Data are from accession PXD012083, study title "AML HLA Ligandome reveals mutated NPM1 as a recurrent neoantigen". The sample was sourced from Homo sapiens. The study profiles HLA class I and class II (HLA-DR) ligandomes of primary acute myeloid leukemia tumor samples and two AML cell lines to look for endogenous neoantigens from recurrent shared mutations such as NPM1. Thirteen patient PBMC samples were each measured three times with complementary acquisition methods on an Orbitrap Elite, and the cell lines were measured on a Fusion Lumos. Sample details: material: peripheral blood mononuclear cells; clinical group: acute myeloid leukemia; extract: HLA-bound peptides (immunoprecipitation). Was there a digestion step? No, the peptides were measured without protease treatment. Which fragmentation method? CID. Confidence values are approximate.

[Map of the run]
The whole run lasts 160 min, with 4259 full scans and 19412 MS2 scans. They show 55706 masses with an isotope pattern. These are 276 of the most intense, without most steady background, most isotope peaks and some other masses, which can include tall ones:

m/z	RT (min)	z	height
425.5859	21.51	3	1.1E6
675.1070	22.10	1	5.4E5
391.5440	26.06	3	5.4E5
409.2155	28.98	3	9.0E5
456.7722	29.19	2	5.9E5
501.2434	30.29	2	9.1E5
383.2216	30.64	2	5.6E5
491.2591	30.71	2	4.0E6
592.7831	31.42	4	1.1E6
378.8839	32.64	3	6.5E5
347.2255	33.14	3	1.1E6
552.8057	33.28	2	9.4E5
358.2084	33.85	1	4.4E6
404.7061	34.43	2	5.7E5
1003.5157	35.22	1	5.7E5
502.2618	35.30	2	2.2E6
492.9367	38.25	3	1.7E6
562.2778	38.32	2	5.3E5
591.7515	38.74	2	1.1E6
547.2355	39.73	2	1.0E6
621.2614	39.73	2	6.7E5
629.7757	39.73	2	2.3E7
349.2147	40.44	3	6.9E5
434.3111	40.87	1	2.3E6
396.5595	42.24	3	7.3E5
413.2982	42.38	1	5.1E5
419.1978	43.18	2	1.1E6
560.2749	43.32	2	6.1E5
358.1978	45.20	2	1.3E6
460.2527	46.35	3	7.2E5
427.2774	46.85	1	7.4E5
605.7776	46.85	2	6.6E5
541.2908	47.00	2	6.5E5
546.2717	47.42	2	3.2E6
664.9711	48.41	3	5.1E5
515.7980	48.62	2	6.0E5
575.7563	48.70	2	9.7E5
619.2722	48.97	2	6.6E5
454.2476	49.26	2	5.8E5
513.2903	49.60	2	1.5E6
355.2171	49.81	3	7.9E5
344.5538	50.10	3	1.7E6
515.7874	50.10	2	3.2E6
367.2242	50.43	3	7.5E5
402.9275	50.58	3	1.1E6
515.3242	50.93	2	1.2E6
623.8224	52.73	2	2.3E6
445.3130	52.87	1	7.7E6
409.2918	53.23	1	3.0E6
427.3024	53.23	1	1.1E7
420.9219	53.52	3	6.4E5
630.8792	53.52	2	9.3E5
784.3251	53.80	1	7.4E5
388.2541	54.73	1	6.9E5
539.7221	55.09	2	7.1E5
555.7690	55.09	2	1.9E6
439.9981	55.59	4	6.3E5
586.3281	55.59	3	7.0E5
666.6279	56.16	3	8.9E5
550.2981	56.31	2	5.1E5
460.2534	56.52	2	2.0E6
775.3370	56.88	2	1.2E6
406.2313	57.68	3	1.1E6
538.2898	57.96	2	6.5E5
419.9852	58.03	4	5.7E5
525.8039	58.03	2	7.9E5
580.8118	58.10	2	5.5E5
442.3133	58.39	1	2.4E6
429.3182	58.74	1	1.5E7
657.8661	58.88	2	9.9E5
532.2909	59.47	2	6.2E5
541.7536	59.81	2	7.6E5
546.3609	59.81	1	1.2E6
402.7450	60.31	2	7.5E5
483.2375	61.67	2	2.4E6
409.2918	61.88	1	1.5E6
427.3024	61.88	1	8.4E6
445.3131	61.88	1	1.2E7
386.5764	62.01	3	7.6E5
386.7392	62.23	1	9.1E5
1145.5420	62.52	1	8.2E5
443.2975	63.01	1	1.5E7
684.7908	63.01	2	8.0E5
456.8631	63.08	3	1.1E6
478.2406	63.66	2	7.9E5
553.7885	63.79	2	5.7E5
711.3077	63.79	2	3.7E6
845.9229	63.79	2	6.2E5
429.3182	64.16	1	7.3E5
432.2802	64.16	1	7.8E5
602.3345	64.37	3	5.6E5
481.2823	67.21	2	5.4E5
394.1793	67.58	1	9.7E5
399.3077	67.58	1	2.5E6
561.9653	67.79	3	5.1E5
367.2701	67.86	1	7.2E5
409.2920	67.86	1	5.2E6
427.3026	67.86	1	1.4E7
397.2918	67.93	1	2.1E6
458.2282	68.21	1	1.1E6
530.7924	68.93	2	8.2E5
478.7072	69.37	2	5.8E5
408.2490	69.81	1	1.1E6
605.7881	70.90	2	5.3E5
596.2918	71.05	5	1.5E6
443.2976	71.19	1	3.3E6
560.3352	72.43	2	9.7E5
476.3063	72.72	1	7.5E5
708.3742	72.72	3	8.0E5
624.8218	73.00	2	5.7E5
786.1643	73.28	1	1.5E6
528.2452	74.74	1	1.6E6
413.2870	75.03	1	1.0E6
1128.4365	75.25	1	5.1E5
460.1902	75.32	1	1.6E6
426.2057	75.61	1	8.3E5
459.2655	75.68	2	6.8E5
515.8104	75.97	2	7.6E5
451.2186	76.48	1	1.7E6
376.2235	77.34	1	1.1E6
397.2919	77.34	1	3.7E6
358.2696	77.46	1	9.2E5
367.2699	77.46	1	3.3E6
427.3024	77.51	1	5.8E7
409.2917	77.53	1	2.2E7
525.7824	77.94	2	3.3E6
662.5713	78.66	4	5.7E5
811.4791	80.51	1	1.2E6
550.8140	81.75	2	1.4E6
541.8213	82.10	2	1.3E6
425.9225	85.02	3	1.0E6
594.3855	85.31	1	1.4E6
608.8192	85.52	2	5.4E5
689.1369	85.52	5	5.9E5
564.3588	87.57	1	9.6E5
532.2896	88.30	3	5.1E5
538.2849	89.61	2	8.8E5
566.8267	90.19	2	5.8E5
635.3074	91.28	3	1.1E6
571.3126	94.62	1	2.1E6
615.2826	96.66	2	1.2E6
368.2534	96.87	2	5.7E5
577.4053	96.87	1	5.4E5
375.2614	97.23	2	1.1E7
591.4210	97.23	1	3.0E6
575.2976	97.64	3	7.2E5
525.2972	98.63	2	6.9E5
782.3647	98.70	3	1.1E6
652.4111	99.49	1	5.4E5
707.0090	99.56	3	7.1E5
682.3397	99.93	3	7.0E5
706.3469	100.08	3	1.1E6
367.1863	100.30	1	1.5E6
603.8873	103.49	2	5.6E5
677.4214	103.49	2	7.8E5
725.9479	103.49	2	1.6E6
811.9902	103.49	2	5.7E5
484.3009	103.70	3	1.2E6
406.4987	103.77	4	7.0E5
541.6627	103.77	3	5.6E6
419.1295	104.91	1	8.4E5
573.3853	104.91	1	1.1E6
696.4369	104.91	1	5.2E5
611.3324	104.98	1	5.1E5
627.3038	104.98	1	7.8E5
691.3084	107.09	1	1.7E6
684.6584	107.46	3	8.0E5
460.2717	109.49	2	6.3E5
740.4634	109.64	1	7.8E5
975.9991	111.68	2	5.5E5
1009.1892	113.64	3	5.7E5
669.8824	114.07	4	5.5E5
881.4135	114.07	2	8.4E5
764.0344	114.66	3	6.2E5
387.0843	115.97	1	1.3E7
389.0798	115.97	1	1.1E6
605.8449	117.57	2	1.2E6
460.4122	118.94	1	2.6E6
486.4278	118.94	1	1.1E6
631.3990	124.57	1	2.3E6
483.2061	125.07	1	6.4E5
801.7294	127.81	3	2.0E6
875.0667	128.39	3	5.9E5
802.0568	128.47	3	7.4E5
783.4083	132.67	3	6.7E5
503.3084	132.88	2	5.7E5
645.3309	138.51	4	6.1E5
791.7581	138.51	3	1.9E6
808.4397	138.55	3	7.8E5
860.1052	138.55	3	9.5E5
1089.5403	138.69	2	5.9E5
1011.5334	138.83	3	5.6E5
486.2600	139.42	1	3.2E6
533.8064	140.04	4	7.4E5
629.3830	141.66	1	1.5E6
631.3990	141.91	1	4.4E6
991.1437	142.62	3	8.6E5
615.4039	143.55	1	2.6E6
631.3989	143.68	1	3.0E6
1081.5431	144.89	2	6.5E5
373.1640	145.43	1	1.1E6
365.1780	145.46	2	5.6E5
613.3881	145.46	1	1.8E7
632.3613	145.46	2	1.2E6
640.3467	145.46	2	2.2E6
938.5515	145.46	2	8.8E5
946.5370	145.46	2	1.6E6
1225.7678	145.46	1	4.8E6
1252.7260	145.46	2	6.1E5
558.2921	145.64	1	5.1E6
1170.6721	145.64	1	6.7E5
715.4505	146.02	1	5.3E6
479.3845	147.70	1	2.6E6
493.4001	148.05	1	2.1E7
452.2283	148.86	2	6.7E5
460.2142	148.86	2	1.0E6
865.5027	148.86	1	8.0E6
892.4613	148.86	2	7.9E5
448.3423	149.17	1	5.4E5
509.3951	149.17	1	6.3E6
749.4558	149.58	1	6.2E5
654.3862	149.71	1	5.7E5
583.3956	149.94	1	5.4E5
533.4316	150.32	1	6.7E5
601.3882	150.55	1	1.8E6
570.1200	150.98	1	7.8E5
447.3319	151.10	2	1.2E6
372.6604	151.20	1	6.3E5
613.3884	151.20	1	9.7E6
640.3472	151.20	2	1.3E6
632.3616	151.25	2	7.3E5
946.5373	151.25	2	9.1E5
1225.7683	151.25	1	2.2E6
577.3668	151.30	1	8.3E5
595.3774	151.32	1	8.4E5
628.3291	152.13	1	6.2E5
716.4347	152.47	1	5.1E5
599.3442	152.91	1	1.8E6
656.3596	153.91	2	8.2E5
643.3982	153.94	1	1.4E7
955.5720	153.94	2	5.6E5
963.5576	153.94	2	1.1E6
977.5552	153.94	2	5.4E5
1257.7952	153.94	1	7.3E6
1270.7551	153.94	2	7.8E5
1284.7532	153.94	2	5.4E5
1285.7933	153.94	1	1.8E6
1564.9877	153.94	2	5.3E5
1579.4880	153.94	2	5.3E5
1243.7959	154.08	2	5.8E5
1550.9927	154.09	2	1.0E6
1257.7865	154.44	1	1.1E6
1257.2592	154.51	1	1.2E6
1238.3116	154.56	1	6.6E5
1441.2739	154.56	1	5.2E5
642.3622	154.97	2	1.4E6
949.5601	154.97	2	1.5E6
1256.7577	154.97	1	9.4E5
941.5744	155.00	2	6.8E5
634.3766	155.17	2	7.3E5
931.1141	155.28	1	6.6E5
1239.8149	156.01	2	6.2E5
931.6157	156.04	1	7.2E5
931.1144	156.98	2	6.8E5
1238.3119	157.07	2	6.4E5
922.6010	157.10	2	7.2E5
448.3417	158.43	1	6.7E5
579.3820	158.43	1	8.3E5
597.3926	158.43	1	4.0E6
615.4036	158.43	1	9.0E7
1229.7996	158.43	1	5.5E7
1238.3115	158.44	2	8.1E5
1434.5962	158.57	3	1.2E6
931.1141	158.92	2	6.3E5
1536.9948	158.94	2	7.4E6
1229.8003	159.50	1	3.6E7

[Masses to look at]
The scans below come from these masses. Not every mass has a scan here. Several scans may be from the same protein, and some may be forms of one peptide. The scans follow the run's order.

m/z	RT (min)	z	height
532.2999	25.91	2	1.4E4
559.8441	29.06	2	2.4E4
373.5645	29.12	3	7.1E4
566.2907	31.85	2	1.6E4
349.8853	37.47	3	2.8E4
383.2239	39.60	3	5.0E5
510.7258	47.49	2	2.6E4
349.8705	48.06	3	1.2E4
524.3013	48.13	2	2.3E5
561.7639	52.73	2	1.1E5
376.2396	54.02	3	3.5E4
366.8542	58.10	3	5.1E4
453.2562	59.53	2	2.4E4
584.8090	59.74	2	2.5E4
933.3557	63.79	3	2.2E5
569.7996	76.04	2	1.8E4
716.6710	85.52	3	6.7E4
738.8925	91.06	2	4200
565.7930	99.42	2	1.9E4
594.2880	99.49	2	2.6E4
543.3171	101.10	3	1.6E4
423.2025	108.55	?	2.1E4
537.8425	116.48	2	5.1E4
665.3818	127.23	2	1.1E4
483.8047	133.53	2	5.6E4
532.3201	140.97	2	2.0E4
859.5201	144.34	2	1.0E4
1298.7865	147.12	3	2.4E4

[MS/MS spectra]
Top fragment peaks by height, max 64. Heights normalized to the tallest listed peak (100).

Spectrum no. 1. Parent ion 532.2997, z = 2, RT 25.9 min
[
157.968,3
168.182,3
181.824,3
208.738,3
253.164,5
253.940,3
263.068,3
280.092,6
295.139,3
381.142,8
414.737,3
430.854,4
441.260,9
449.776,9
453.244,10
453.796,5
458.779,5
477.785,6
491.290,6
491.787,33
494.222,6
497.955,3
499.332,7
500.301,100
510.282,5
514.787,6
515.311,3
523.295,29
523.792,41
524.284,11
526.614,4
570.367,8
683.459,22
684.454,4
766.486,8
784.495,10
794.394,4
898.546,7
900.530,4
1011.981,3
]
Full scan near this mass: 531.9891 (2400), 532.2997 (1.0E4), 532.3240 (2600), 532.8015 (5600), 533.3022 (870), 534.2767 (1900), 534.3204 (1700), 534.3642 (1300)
Top hit: IRTKALTNM[+15.9949]
Assignment confidence: 0.99
Alternatives: none
Ion assignments: p-NH3(2+) = 523.792, p-H2O(2+) = 523.295, b6 = 683.459, b7 = 784.495, b8(2+) = 449.776, b8-NH3(2+) = 441.260, b5 = 570.367, y3 = 381.142, b7-H2O = 766.486, b4 = 499.332, b8 = 898.546, y2 = 280.092, y4 = 494.222, b2-NH3 = 253.164, y7 = 794.394, y2-NH3 = 263.068

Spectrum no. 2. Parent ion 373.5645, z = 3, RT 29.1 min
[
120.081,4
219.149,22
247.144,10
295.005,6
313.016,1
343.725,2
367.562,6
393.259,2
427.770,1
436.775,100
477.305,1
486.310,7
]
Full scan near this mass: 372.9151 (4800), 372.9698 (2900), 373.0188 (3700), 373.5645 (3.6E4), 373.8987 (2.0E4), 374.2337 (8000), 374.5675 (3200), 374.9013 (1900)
Top hit: FVSLVRKNR
Assignment confidence: 0.90
Alternatives: none
Ion assignments: y7(2+) = 436.775, a2 = 219.149, b2 = 247.144, y8(2+) = 486.310, p-H2O(3+) = 367.562, immonium F = 120.081, y6(2+) = 393.259, y7-H2O(2+) = 427.770, y8-H2O(2+) = 477.305

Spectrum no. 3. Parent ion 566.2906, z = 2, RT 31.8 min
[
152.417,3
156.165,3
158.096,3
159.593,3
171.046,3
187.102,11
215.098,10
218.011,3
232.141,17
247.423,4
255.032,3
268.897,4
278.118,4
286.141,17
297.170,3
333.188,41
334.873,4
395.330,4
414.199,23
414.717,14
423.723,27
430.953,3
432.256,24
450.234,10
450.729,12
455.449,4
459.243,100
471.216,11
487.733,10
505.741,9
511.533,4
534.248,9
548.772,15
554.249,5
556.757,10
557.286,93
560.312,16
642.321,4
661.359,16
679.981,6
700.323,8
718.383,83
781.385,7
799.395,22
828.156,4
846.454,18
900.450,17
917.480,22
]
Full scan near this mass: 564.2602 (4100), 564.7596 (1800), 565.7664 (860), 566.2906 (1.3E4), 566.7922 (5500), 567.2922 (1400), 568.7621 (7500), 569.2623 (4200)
Top hit: DVAQGTQVTGR
Assignment confidence: 0.99
Alternatives: none
Ion assignments: y9(2+) = 459.243, p-H2O(2+) = 557.286, y7 = 718.383, y3 = 333.188, y8(2+) = 423.723, y4 = 432.256, b4 = 414.199, b8 = 799.395, y9 = 917.480, y8 = 846.454, b3 = 286.141, y2 = 232.141, b9 = 900.450, y5 = 560.312, y6 = 661.359, y8-H2O(2+) = 414.717, y9-NH3(2+) = 450.729, b5 = 471.216, y9-H2O(2+) = 450.234, b7 = 700.323, b8-H2O = 781.385, b6-H2O = 554.249

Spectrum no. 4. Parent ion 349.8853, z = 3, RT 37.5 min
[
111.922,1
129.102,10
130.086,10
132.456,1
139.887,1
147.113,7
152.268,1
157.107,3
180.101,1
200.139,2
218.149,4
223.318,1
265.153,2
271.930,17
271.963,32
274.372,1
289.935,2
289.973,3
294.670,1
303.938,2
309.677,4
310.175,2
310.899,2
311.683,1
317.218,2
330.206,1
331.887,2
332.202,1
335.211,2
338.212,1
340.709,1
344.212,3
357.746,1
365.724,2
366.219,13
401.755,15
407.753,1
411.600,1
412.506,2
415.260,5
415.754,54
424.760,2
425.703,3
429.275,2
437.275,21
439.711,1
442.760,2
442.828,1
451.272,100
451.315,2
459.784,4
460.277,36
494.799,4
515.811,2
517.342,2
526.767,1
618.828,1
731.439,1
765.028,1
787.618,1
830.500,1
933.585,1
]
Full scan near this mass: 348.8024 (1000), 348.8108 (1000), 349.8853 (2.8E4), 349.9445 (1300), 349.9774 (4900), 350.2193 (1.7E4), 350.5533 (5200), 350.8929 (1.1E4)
Top hit: RRFASIVAK
Assignment confidence: 0.99
Alternatives: none
Ion assignments: b8(2+) = 451.272, b7(2+) = 415.754, b3 = 460.277, b6(2+) = 366.219, y1-NH3 = 130.086, y1-H2O = 129.102, y1 = 147.113, b5(2+) = 309.677, y2 = 218.149, p-NH3(3+) = 344.212, b2(2+) = 157.107, b8-NH3(2+) = 442.760, y2-H2O = 200.139, y3 = 317.218, b7 = 830.500

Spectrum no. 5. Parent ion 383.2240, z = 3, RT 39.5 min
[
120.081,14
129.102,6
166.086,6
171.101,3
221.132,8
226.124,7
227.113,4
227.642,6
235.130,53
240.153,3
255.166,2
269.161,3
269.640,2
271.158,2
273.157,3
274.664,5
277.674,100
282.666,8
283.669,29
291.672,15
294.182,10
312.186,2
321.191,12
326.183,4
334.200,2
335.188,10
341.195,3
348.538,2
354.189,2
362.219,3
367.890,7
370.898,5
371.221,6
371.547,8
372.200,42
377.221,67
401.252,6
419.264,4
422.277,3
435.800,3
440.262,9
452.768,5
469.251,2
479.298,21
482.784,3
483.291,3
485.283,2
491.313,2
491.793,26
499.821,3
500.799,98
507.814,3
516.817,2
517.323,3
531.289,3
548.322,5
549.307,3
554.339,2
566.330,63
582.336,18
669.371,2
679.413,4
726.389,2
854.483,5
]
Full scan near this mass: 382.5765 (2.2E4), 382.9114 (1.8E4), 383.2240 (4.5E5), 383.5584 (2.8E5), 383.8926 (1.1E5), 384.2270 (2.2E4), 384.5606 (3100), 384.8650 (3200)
Top hit: SRAGPLSGKKF
Assignment confidence: 0.99
Alternatives: none
Ion assignments: p-H2O(3+) = 377.221, y5 = 566.330, b5(2+) = 235.130, b4 = 372.200, y5(2+) = 283.669, b10(2+) = 491.793, y4 = 479.298, b6 = 582.336, b6(2+) = 291.672, immonium F = 120.081, b7(2+) = 335.188, y2 = 294.182, b6-H2O(2+) = 282.666, b5-H2O(2+) = 226.124, internal SGKK = 401.252, y1 = 166.086, y5-H2O = 548.322, y9(2+) = 452.768, b9 = 854.483, y5-H2O(2+) = 274.664, b7-H2O(2+) = 326.183, y6 = 679.413, b2-NH3 = 227.113, y4(2+) = 240.153, y5-NH3 = 549.307, internal SGK = 273.157, internal PLSGK = 483.291, b10-H2O(2+) = 482.784, y3 = 422.277, b5 = 469.251, b8 = 726.389, b7 = 669.371, b4-H2O = 354.189, a6 = 554.339

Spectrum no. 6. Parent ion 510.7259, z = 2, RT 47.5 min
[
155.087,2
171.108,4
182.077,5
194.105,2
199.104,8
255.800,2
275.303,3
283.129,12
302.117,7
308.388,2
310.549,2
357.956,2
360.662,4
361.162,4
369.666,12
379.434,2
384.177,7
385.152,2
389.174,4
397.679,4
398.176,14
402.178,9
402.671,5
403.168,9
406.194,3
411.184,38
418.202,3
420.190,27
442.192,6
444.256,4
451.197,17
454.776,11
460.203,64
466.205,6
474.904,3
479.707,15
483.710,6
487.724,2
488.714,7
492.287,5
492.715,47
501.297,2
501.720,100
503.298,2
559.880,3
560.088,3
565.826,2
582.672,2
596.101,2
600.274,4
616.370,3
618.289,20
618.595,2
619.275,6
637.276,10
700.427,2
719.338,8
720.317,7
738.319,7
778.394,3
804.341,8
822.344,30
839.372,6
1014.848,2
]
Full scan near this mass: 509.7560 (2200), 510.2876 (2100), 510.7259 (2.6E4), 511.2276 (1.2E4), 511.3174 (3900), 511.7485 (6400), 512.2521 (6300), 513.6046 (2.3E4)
Top hit: TPCTPHTTY
Assignment confidence: 0.99
Alternatives: none
Ion assignments: p-H2O(2+) = 501.720, y8(2+) = 460.203, b8-H2O(2+) = 411.184, y7 = 822.344, b8(2+) = 420.190, y5 = 618.289, y8-H2O(2+) = 451.197, y2 = 283.129, b7(2+) = 369.666, b6 = 637.276, b4 = 403.168, y7-H2O = 804.341, y6 = 719.338, b7 = 738.319, b3 = 302.117, b7-H2O = 720.317, y3 = 384.177, b8 = 839.372, y7-H2O(2+) = 402.671, y5-H2O = 600.274, b7-H2O(2+) = 360.662, b4-H2O = 385.152

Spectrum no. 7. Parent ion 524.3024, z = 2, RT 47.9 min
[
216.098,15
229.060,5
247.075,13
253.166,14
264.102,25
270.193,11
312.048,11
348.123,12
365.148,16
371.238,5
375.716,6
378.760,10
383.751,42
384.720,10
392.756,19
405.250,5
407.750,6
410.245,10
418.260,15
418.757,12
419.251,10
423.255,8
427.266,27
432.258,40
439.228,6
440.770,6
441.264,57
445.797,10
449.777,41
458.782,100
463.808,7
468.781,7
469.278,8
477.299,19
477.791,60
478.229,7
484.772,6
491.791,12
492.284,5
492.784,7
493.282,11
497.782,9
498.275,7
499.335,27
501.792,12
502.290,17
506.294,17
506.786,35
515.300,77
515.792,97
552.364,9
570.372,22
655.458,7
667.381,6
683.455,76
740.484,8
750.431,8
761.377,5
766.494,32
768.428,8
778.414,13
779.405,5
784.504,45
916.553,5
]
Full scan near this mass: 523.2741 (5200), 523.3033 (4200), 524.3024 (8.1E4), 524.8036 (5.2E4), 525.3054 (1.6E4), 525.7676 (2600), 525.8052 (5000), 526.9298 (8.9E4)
Against scan 1, the neutral mass is about 15.99 Da lighter. The peaks in common include that scan's b4, b5, b6, b7 and b8(2+). Moved by the same mass: that scan's y2 to 264.102, y3 to 365.148, y4 to 478.229, y7 to 778.414.
Top hit: IRTKALTNM
Assignment confidence: 0.99
Alternatives: none
Ion assignments: p-NH3(2+) = 515.792, p-H2O(2+) = 515.300, b6 = 683.455, b8-NH3(2+) = 441.264, b7 = 784.504, b7-H2O(2+) = 383.751, b8(2+) = 449.777, b7-H2O = 766.494, b4 = 499.335, y2 = 264.102, b5 = 570.372, b7(2+) = 392.756, y3 = 365.148, internal TN = 216.098, b2-NH3 = 253.166, y7 = 778.414, y2-NH3 = 247.075, y3-NH3 = 348.123, b2 = 270.193, b5-H2O = 552.364, a6 = 655.458, y4 = 478.229, b8-H2O(2+) = 440.770, b3 = 371.238, y7-NH3 = 761.377

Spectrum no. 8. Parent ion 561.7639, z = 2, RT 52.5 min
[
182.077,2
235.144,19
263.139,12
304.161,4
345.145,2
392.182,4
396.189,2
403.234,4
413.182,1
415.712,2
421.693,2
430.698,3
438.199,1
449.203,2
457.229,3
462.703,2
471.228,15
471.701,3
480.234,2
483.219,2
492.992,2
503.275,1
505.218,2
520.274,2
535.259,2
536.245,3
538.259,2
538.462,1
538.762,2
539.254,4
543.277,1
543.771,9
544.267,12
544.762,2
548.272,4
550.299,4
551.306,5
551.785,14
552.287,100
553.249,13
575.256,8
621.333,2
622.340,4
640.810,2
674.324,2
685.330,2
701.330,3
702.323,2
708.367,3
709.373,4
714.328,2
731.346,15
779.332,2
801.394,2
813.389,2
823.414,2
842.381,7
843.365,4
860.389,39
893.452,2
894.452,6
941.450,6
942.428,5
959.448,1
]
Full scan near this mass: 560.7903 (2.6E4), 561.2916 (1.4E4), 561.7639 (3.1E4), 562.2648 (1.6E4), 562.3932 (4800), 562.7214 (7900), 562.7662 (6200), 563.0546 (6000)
Top hit: YVEGVHQQY
Assignment confidence: 0.99
Alternatives: none
Ion assignments: y7 = 860.389, a2 = 235.144, b8(2+) = 471.228, y6 = 731.346, p-NH3(2+) = 553.249, b2 = 263.139, y4 = 575.256, y7-H2O = 842.381, b8 = 941.450, y8-NH3 = 942.428, y7-NH3 = 843.365, b5 = 548.272, b3 = 392.182, y7(2+) = 430.698, b4 = 449.203, b6 = 685.330, y7-H2O(2+) = 421.693, y8(2+) = 480.234, y5 = 674.324, b7 = 813.389, a5 = 520.274, y3 = 438.199
Probably mixed in: QVANSAFVER (2+), giving y2 = 304.161, y4 = 550.299, y5 = 621.333, y6 = 708.367, y8 = 893.452

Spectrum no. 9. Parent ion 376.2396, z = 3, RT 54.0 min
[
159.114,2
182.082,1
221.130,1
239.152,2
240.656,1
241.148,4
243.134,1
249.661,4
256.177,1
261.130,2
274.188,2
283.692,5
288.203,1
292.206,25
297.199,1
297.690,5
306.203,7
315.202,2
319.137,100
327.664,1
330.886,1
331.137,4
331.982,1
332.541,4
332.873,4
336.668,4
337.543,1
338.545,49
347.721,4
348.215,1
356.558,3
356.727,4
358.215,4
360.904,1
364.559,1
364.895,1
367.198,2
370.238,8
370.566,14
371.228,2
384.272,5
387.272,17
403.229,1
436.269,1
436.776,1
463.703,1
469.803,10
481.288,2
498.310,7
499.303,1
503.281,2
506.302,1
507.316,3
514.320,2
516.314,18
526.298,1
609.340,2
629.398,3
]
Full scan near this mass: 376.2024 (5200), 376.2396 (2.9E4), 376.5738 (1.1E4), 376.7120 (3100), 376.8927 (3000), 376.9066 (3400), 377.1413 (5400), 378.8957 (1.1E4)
Top hit: VRKNIEVRL
Assignment confidence: 0.99
Alternatives: none
Ion assignments: y4 = 516.314, y3 = 387.272, p-NH3(3+) = 370.566, p-H2O(3+) = 370.238, b4 = 498.310, b5(2+) = 306.203, b3 = 384.272, b5-NH3(2+) = 297.690, b4-NH3(2+) = 241.148, b4(2+) = 249.661, y5 = 629.398, y5(2+) = 315.202, b2-NH3 = 239.152, y8(2+) = 514.320, b4-NH3 = 481.288, b2 = 256.177, y2 = 288.203, y7(2+) = 436.269, b4-H2O(2+) = 240.656, b5-H2O(2+) = 297.199

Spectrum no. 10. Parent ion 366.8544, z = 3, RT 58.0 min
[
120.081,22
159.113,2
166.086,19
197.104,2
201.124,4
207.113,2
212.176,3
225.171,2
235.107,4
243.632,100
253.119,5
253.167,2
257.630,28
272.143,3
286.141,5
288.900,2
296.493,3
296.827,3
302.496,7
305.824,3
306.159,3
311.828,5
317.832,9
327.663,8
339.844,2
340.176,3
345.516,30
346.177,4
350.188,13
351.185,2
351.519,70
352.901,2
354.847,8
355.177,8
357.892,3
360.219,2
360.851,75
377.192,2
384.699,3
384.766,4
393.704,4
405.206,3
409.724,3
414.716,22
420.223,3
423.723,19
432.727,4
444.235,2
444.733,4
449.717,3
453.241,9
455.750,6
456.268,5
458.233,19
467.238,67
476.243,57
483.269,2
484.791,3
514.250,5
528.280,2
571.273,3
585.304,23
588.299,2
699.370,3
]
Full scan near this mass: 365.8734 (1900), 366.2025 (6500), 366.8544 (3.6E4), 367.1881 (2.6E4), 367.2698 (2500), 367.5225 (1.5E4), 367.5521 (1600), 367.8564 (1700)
Top hit: GRYHGKFSF
Assignment confidence: 0.99
Alternatives: none
Ion assignments: p-H2O(3+) = 360.851, b8(2+) = 467.238, b4(2+) = 257.630, y5 = 585.304, b7-H2O(2+) = 414.716, immonium F = 120.081, b8-H2O(2+) = 458.233, b7(2+) = 423.723, y1 = 166.086, b6(2+) = 350.188, b4 = 514.250, y2 = 253.119, b5(2+) = 286.141, y2-H2O = 235.107, internal GKFS = 420.223, b5 = 571.273, b6 = 699.370, b2-NH3 = 197.104, y4 = 528.280, b3 = 377.192

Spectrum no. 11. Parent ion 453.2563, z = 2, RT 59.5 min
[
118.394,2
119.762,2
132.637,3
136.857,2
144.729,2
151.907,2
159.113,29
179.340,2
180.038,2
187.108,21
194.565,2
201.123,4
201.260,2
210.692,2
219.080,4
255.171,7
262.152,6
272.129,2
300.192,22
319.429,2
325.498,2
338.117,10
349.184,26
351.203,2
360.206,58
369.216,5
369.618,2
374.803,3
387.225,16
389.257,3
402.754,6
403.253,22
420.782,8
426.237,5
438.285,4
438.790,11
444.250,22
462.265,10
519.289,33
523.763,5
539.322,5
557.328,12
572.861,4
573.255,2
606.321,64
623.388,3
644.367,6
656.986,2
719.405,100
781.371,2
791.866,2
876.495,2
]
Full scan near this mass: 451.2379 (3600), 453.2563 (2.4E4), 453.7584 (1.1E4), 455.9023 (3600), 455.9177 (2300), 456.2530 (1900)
Top hit: SVISGISSR
Assignment confidence: 0.99
Alternatives: none
Ion assignments: y7 = 719.405, y6 = 606.321, y7(2+) = 360.206, y5 = 519.289, a2 = 159.113, y3 = 349.184, b3 = 300.192, b5 = 444.250, b2 = 187.108, b4 = 387.225, b6 = 557.328, y4 = 462.265, y2 = 262.152, b7 = 644.367, b4-H2O = 369.216, b5-H2O = 426.237, b6-H2O = 539.322, internal IS = 201.123, y7-H2O(2+) = 351.203

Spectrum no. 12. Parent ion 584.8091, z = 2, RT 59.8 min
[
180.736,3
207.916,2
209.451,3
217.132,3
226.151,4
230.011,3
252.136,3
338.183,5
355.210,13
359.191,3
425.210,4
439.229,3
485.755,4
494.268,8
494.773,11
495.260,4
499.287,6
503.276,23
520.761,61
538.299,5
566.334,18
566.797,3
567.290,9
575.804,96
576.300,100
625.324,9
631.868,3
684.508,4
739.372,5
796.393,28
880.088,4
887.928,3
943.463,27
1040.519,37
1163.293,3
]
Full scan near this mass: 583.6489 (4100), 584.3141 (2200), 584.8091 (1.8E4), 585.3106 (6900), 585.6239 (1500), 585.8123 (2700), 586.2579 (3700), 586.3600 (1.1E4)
Top hit: KPFGNSISRY
Assignment confidence: 0.99
Alternatives: none
Ion assignments: p-NH3(2+) = 576.300, p-H2O(2+) = 575.804, y9(2+) = 520.761, y9 = 1040.519, y7 = 796.393, y8 = 943.463, b3-H2O = 355.210, y5 = 625.324, b9(2+) = 494.268, y4 = 538.299, y2 = 338.183, y6 = 739.372, y3 = 425.210, b9-NH3(2+) = 485.755, b2 = 226.151

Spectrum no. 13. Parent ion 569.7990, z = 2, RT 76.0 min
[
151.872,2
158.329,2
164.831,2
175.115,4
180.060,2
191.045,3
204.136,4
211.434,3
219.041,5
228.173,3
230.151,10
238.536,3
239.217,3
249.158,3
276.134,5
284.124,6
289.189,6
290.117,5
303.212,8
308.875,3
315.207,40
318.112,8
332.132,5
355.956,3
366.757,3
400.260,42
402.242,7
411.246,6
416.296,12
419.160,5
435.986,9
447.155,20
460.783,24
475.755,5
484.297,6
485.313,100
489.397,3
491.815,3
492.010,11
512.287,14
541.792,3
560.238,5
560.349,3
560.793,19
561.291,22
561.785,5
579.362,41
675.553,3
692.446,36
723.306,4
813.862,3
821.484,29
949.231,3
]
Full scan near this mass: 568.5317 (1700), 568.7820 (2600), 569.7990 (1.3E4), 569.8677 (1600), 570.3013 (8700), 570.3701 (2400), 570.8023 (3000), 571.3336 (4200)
Top hit: DCVEIYIKR
Assignment confidence: 0.99
Alternatives: none
Ion assignments: y4 = 579.362, y5 = 692.446, y6 = 821.484, y7(2+) = 460.783, p-NH3(2+) = 561.291, b4 = 447.155, p-H2O(2+) = 560.793, y8(2+) = 512.287, y3 = 416.296, b3 = 318.112, y2 = 303.212, y6-H2O(2+) = 402.242, y6(2+) = 411.246, a3 = 290.117, b2 = 219.041, a4 = 419.160, b5 = 560.238, b6 = 723.306, a2 = 191.045

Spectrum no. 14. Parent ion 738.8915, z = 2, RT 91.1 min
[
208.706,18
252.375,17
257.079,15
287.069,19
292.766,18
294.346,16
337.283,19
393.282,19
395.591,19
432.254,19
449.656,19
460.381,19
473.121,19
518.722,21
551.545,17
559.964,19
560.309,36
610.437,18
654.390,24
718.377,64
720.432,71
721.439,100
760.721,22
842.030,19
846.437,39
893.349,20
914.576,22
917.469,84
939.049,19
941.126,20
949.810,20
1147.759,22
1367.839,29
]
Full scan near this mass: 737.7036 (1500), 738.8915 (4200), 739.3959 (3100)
Relative to scan 3, this peptide measures about 345.20 Da heavier. The peaks in common include scan 3's y4, y7 and y8.
Top hit: FVVDVAQGTQVTGR
Assignment confidence: 0.90
Alternatives: none
Ion assignments: b9 = 917.469, y7 = 718.377, y8 = 846.437, b5 = 560.309, y4 = 432.254

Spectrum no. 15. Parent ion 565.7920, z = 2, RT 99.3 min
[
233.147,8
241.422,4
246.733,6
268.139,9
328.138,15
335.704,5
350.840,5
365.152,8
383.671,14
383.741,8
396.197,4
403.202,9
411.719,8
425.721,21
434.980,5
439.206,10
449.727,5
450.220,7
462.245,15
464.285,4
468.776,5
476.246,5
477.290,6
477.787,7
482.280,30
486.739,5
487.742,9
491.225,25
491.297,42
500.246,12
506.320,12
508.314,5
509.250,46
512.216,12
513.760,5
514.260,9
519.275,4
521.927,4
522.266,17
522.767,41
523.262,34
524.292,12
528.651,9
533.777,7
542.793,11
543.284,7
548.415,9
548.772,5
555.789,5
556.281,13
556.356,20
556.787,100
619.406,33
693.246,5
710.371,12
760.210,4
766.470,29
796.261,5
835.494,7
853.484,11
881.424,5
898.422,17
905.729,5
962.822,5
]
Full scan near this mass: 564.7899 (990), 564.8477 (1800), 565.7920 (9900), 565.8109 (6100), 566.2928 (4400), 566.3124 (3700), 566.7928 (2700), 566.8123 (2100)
Top hit: [-17.0265]-QRQKWGMTI
Assignment confidence: 0.98
Alternatives: none
Ion assignments: p-H2O(2+) = 556.787, b7 = 898.422, b4 = 524.292, b5 = 710.371, b8(2+) = 500.246, b2 = 268.139, y4-H2O = 403.202, y2 = 233.147, b7-NH3 = 881.424, b7(2+) = 449.727, b3 = 396.197

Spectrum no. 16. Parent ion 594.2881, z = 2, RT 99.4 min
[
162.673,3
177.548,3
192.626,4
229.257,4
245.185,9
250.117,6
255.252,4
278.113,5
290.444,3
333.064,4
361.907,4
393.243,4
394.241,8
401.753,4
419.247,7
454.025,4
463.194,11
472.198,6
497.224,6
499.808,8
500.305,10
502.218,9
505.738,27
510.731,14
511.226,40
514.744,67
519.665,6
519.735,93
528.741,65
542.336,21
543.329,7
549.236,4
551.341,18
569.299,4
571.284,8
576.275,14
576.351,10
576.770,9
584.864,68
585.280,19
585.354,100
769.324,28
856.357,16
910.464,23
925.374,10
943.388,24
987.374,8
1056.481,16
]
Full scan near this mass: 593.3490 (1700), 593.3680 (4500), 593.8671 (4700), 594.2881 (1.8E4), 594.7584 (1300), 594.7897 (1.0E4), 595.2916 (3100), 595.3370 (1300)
Top hit: NYDRGYSSLL
Assignment confidence: 0.99
Alternatives: none
Ion assignments: b9-H2O(2+) = 519.735, b9(2+) = 528.741, b6 = 769.324, b8 = 943.388, y8 = 910.464, p-H2O(2+) = 585.280, b9 = 1056.481, b7 = 856.357, b8-H2O(2+) = 463.194, b8-H2O = 925.374, y2 = 245.185, y4 = 419.247, b8(2+) = 472.198, a2 = 250.117, b2 = 278.113, b4 = 549.236

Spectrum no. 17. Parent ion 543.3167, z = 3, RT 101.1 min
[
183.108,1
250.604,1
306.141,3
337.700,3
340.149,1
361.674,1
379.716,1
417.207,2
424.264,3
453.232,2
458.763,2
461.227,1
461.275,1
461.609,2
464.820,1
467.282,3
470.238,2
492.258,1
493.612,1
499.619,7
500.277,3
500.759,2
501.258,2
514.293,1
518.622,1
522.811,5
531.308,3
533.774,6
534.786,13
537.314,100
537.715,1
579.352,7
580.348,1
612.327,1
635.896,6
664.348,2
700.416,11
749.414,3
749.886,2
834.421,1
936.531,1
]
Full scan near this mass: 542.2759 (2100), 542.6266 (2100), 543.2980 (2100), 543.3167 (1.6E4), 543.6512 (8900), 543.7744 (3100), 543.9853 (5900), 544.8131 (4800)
Top hit: EVELLKIERRTEL
Assignment confidence: 0.99
Alternatives: none
Ion assignments: p-H2O(3+) = 537.314, y11(2+) = 700.416, y9(2+) = 579.352, y10(2+) = 635.896, y8(2+) = 522.811, y10(3+) = 424.264, y11(3+) = 467.282, y5(2+) = 337.700, y7(2+) = 458.763, b4-H2O = 453.232, b3-H2O = 340.149, y8-NH3(2+) = 514.293, b8-H2O = 936.531

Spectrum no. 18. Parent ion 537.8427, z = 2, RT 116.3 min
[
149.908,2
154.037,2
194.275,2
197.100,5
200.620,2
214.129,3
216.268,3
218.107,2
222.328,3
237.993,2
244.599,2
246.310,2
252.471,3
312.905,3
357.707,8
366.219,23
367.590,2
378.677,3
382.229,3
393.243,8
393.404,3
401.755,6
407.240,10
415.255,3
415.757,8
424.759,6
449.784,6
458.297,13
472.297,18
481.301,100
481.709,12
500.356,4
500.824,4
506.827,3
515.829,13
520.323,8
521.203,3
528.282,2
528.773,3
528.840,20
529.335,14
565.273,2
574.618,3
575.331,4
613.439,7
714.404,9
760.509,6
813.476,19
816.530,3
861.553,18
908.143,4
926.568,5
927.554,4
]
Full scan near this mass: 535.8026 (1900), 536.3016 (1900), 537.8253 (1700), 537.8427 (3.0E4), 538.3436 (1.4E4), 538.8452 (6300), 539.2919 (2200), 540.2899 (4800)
Top hit: GRTFLRVLL
Assignment confidence: 0.90
Alternatives: GRTFLRVLI 0.05
I/L variants: identical fragment masses.
Ion assignments for the leading candidate: b6(2+) = 366.219, p-H2O(2+) = 528.840, b7-NH3 = 813.476, b8(2+) = 472.297, y7 = 861.553, p-NH3(2+) = 529.335, b7-NH3(2+) = 407.240, b6-NH3 = 714.404, b7(2+) = 415.757, b6-NH3(2+) = 357.707, y5 = 613.439, y6 = 760.509, b8-NH3 = 926.568, b2-NH3 = 197.100, b5 = 575.331, y8-NH3(2+) = 500.824, y4 = 500.356, b2 = 214.129

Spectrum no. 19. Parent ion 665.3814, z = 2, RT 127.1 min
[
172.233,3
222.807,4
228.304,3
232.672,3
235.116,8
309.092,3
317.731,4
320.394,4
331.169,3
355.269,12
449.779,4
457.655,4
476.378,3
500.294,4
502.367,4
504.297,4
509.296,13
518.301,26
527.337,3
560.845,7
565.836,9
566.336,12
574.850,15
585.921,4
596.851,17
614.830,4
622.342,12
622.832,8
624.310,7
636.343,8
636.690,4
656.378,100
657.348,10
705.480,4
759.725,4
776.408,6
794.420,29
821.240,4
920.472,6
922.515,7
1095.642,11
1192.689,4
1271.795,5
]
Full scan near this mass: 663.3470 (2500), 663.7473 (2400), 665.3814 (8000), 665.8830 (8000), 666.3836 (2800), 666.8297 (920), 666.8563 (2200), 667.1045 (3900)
Top hit: HPEFIGIKIIY
Assignment confidence: 0.99
Alternatives: none
Ion assignments: p-H2O(2+) = 656.378, b7 = 794.420, b9(2+) = 518.301, y10(2+) = 596.851, b10(2+) = 574.850, b9-H2O(2+) = 509.296, internal IKI = 355.269, b10-NH3(2+) = 566.336, y9 = 1095.642, b10-H2O(2+) = 565.836, b2 = 235.116, b5 = 624.310, b8 = 922.515, b7-H2O = 776.408, y10 = 1192.689

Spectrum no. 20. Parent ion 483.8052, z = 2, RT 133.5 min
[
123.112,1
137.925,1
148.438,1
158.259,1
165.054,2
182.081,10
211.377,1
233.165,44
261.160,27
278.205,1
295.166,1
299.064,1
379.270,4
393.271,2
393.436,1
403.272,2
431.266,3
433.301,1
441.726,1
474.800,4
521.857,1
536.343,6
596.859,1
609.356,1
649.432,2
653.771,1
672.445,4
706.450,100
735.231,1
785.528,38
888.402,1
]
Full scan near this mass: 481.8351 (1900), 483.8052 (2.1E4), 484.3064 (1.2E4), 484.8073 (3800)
Against scan 19, the neutral mass is about 363.15 Da lighter. Moved by the same mass, divided by the ion's charge: scan 19's b5 to 261.160 (b2 here), b7 to 431.266 (b4 here), b10(2+) to 393.271 (b7(2+) here).
Top hit: FIGIKIIY
Assignment confidence: 0.99
Alternatives: none
Ion assignments: y6 = 706.450, a2 = 233.165, b7 = 785.528, b2 = 261.160, y1 = 182.081, y4 = 536.343, p-H2O(2+) = 474.800, b6 = 672.445, b4 = 431.266, b7(2+) = 393.271, y5 = 649.432, a4 = 403.272, y2 = 295.166

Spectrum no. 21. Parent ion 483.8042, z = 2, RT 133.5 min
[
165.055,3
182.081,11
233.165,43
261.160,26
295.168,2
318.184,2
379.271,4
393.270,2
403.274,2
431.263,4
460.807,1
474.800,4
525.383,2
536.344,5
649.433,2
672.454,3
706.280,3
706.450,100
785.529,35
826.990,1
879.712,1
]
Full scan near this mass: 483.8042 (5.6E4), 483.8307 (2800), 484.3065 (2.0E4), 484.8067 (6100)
The same precursor as scan 20 and at about the same time. Recurring here: that scan's b6, b7, b7(2+), y1, y2, y4, y5 and y6.
Top hit: FIGIKIIY
Assignment confidence: 0.99
Alternatives: none
Ion assignments: y6 = 706.450, a2 = 233.165, b7 = 785.529, b2 = 261.160, y1 = 182.081, y4 = 536.344, p-H2O(2+) = 474.800, b4 = 431.263, b6 = 672.454, a4 = 403.274, b7(2+) = 393.270, y5 = 649.433, y2 = 295.168, b3 = 318.184

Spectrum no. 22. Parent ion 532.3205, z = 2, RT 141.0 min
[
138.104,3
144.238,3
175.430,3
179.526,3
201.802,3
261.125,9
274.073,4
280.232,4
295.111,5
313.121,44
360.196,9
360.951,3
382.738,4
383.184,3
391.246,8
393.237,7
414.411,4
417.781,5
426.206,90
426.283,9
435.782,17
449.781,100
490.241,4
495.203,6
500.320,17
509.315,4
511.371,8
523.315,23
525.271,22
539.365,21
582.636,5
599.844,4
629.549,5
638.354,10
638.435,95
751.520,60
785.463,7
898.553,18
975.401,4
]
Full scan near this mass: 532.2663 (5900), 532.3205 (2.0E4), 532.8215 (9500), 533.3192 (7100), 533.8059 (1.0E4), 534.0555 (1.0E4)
Top hit: GRVLLVLM[+15.9949]F
Assignment confidence: 0.99
Alternatives: none
Ion assignments: b8(2+) = 449.781, b6 = 638.435, y3 = 426.206, b7 = 751.520, y2 = 313.121, p-H2O(2+) = 523.315, y4 = 525.271, b5 = 539.365, b8 = 898.553, p-CH4SO(2+) = 500.320, y5 = 638.354, internal LM[+15.9949] = 261.125, b4 = 426.283, internal VLM[+15.9949] = 360.196, a5 = 511.371, y2-H2O = 295.111

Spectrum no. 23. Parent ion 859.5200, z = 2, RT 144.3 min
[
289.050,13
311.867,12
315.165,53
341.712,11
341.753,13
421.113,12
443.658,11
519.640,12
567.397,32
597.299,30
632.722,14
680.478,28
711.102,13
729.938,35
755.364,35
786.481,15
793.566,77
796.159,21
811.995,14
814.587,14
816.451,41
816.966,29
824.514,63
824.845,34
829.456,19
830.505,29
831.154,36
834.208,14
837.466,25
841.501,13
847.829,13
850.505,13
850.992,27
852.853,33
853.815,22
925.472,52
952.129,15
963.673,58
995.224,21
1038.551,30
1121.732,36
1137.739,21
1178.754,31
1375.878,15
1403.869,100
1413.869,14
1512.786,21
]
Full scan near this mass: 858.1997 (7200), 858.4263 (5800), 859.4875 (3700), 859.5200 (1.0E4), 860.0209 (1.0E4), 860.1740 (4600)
Top hit: ARLLLLLGLSAGGPAPAGA
Assignment confidence: 0.90
Alternatives: none
Ion assignments: b15 = 1403.869, b7 = 793.566, b9 = 963.673, y4 = 315.165, y12 = 925.472, b11 = 1121.732, y10 = 755.364, b5 = 567.397, b12 = 1178.754, y8 = 597.299, y13 = 1038.551, b6 = 680.478, p-NH3(2+) = 850.992, b17(2+) = 786.481, a15 = 1375.878, p-H2O(2+) = 850.505

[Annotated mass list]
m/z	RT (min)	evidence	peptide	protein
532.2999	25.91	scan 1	IRTKALTNM[+15.9949]	POLDIP3
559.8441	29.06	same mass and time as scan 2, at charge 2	FVSLVRKNR	ITPR1 (or a close relative)
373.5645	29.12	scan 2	FVSLVRKNR	ITPR1 (or a close relative)
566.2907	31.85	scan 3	DVAQGTQVTGR	PA2G4
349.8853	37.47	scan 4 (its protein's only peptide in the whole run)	RRFASIVAK	SBNO2 (rests on one peptide)
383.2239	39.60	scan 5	SRAGPLSGKKF	DDX5
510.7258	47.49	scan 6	TPCTPHTTY	SIPA1
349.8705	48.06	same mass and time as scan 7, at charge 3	IRTKALTNM	POLDIP3
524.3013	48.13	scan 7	IRTKALTNM	POLDIP3
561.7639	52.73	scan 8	YVEGVHQQY	VMP1
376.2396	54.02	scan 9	VRKNIEVRL	TPR
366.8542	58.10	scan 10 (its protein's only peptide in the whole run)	GRYHGKFSF	ALDH3B1 (rests on one peptide)
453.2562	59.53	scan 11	SVISGISSR	STAG2
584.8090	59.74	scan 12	KPFGNSISRY	LBR
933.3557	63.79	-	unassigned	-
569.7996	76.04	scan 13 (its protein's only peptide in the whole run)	DCVEIYIKR	SELL (or a close relative) (rests on one peptide)
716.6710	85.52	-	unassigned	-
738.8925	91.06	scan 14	FVVDVAQGTQVTGR	PA2G4
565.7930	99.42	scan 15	[-17.0265]-QRQKWGMTI	ZNF22
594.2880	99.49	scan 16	NYDRGYSSLL	DDX5
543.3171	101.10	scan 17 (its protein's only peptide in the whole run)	EVELLKIERRTEL	FKBP2 (rests on one peptide)
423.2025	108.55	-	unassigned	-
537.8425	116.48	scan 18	GRTFLRVLL	ITPR1 (or a close relative)
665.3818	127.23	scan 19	HPEFIGIKIIY	ADA2
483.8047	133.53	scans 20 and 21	FIGIKIIY	ADA2
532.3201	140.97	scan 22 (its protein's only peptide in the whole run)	GRVLLVLM[+15.9949]F	SURF4 (rests on one peptide)
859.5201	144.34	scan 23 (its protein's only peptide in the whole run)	ARLLLLLGLSAGGPAPAGA	GNPTG (rests on one peptide)
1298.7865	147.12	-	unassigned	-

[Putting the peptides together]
- Scans 2 and 18: 2 peptides of Inositol 1,4,5-trisphosphate-gated calcium channel ITPR1 (ITPR1, Q14643). These scans cover residues 618-626 and 1067-1075 of its 2758 residues. Each could also come from a close relative.
- Scans 3 and 14: 2 peptides of Proliferation-associated protein 2G4 (PA2G4, Q9UQ80). These scans cover residues 125-138 of its 394 residues.
- Scans 5 and 16: 2 peptides of Probable ATP-dependent RNA helicase DDX5 (DDX5, P17844). These scans cover residues 24-34 and 513-522 of its 614 residues.
- Scans 19, 20 and 21: 2 peptides of Adenosine deaminase 2 (ADA2, Q9NZK5). These scans cover residues 280-290 of its 511 residues.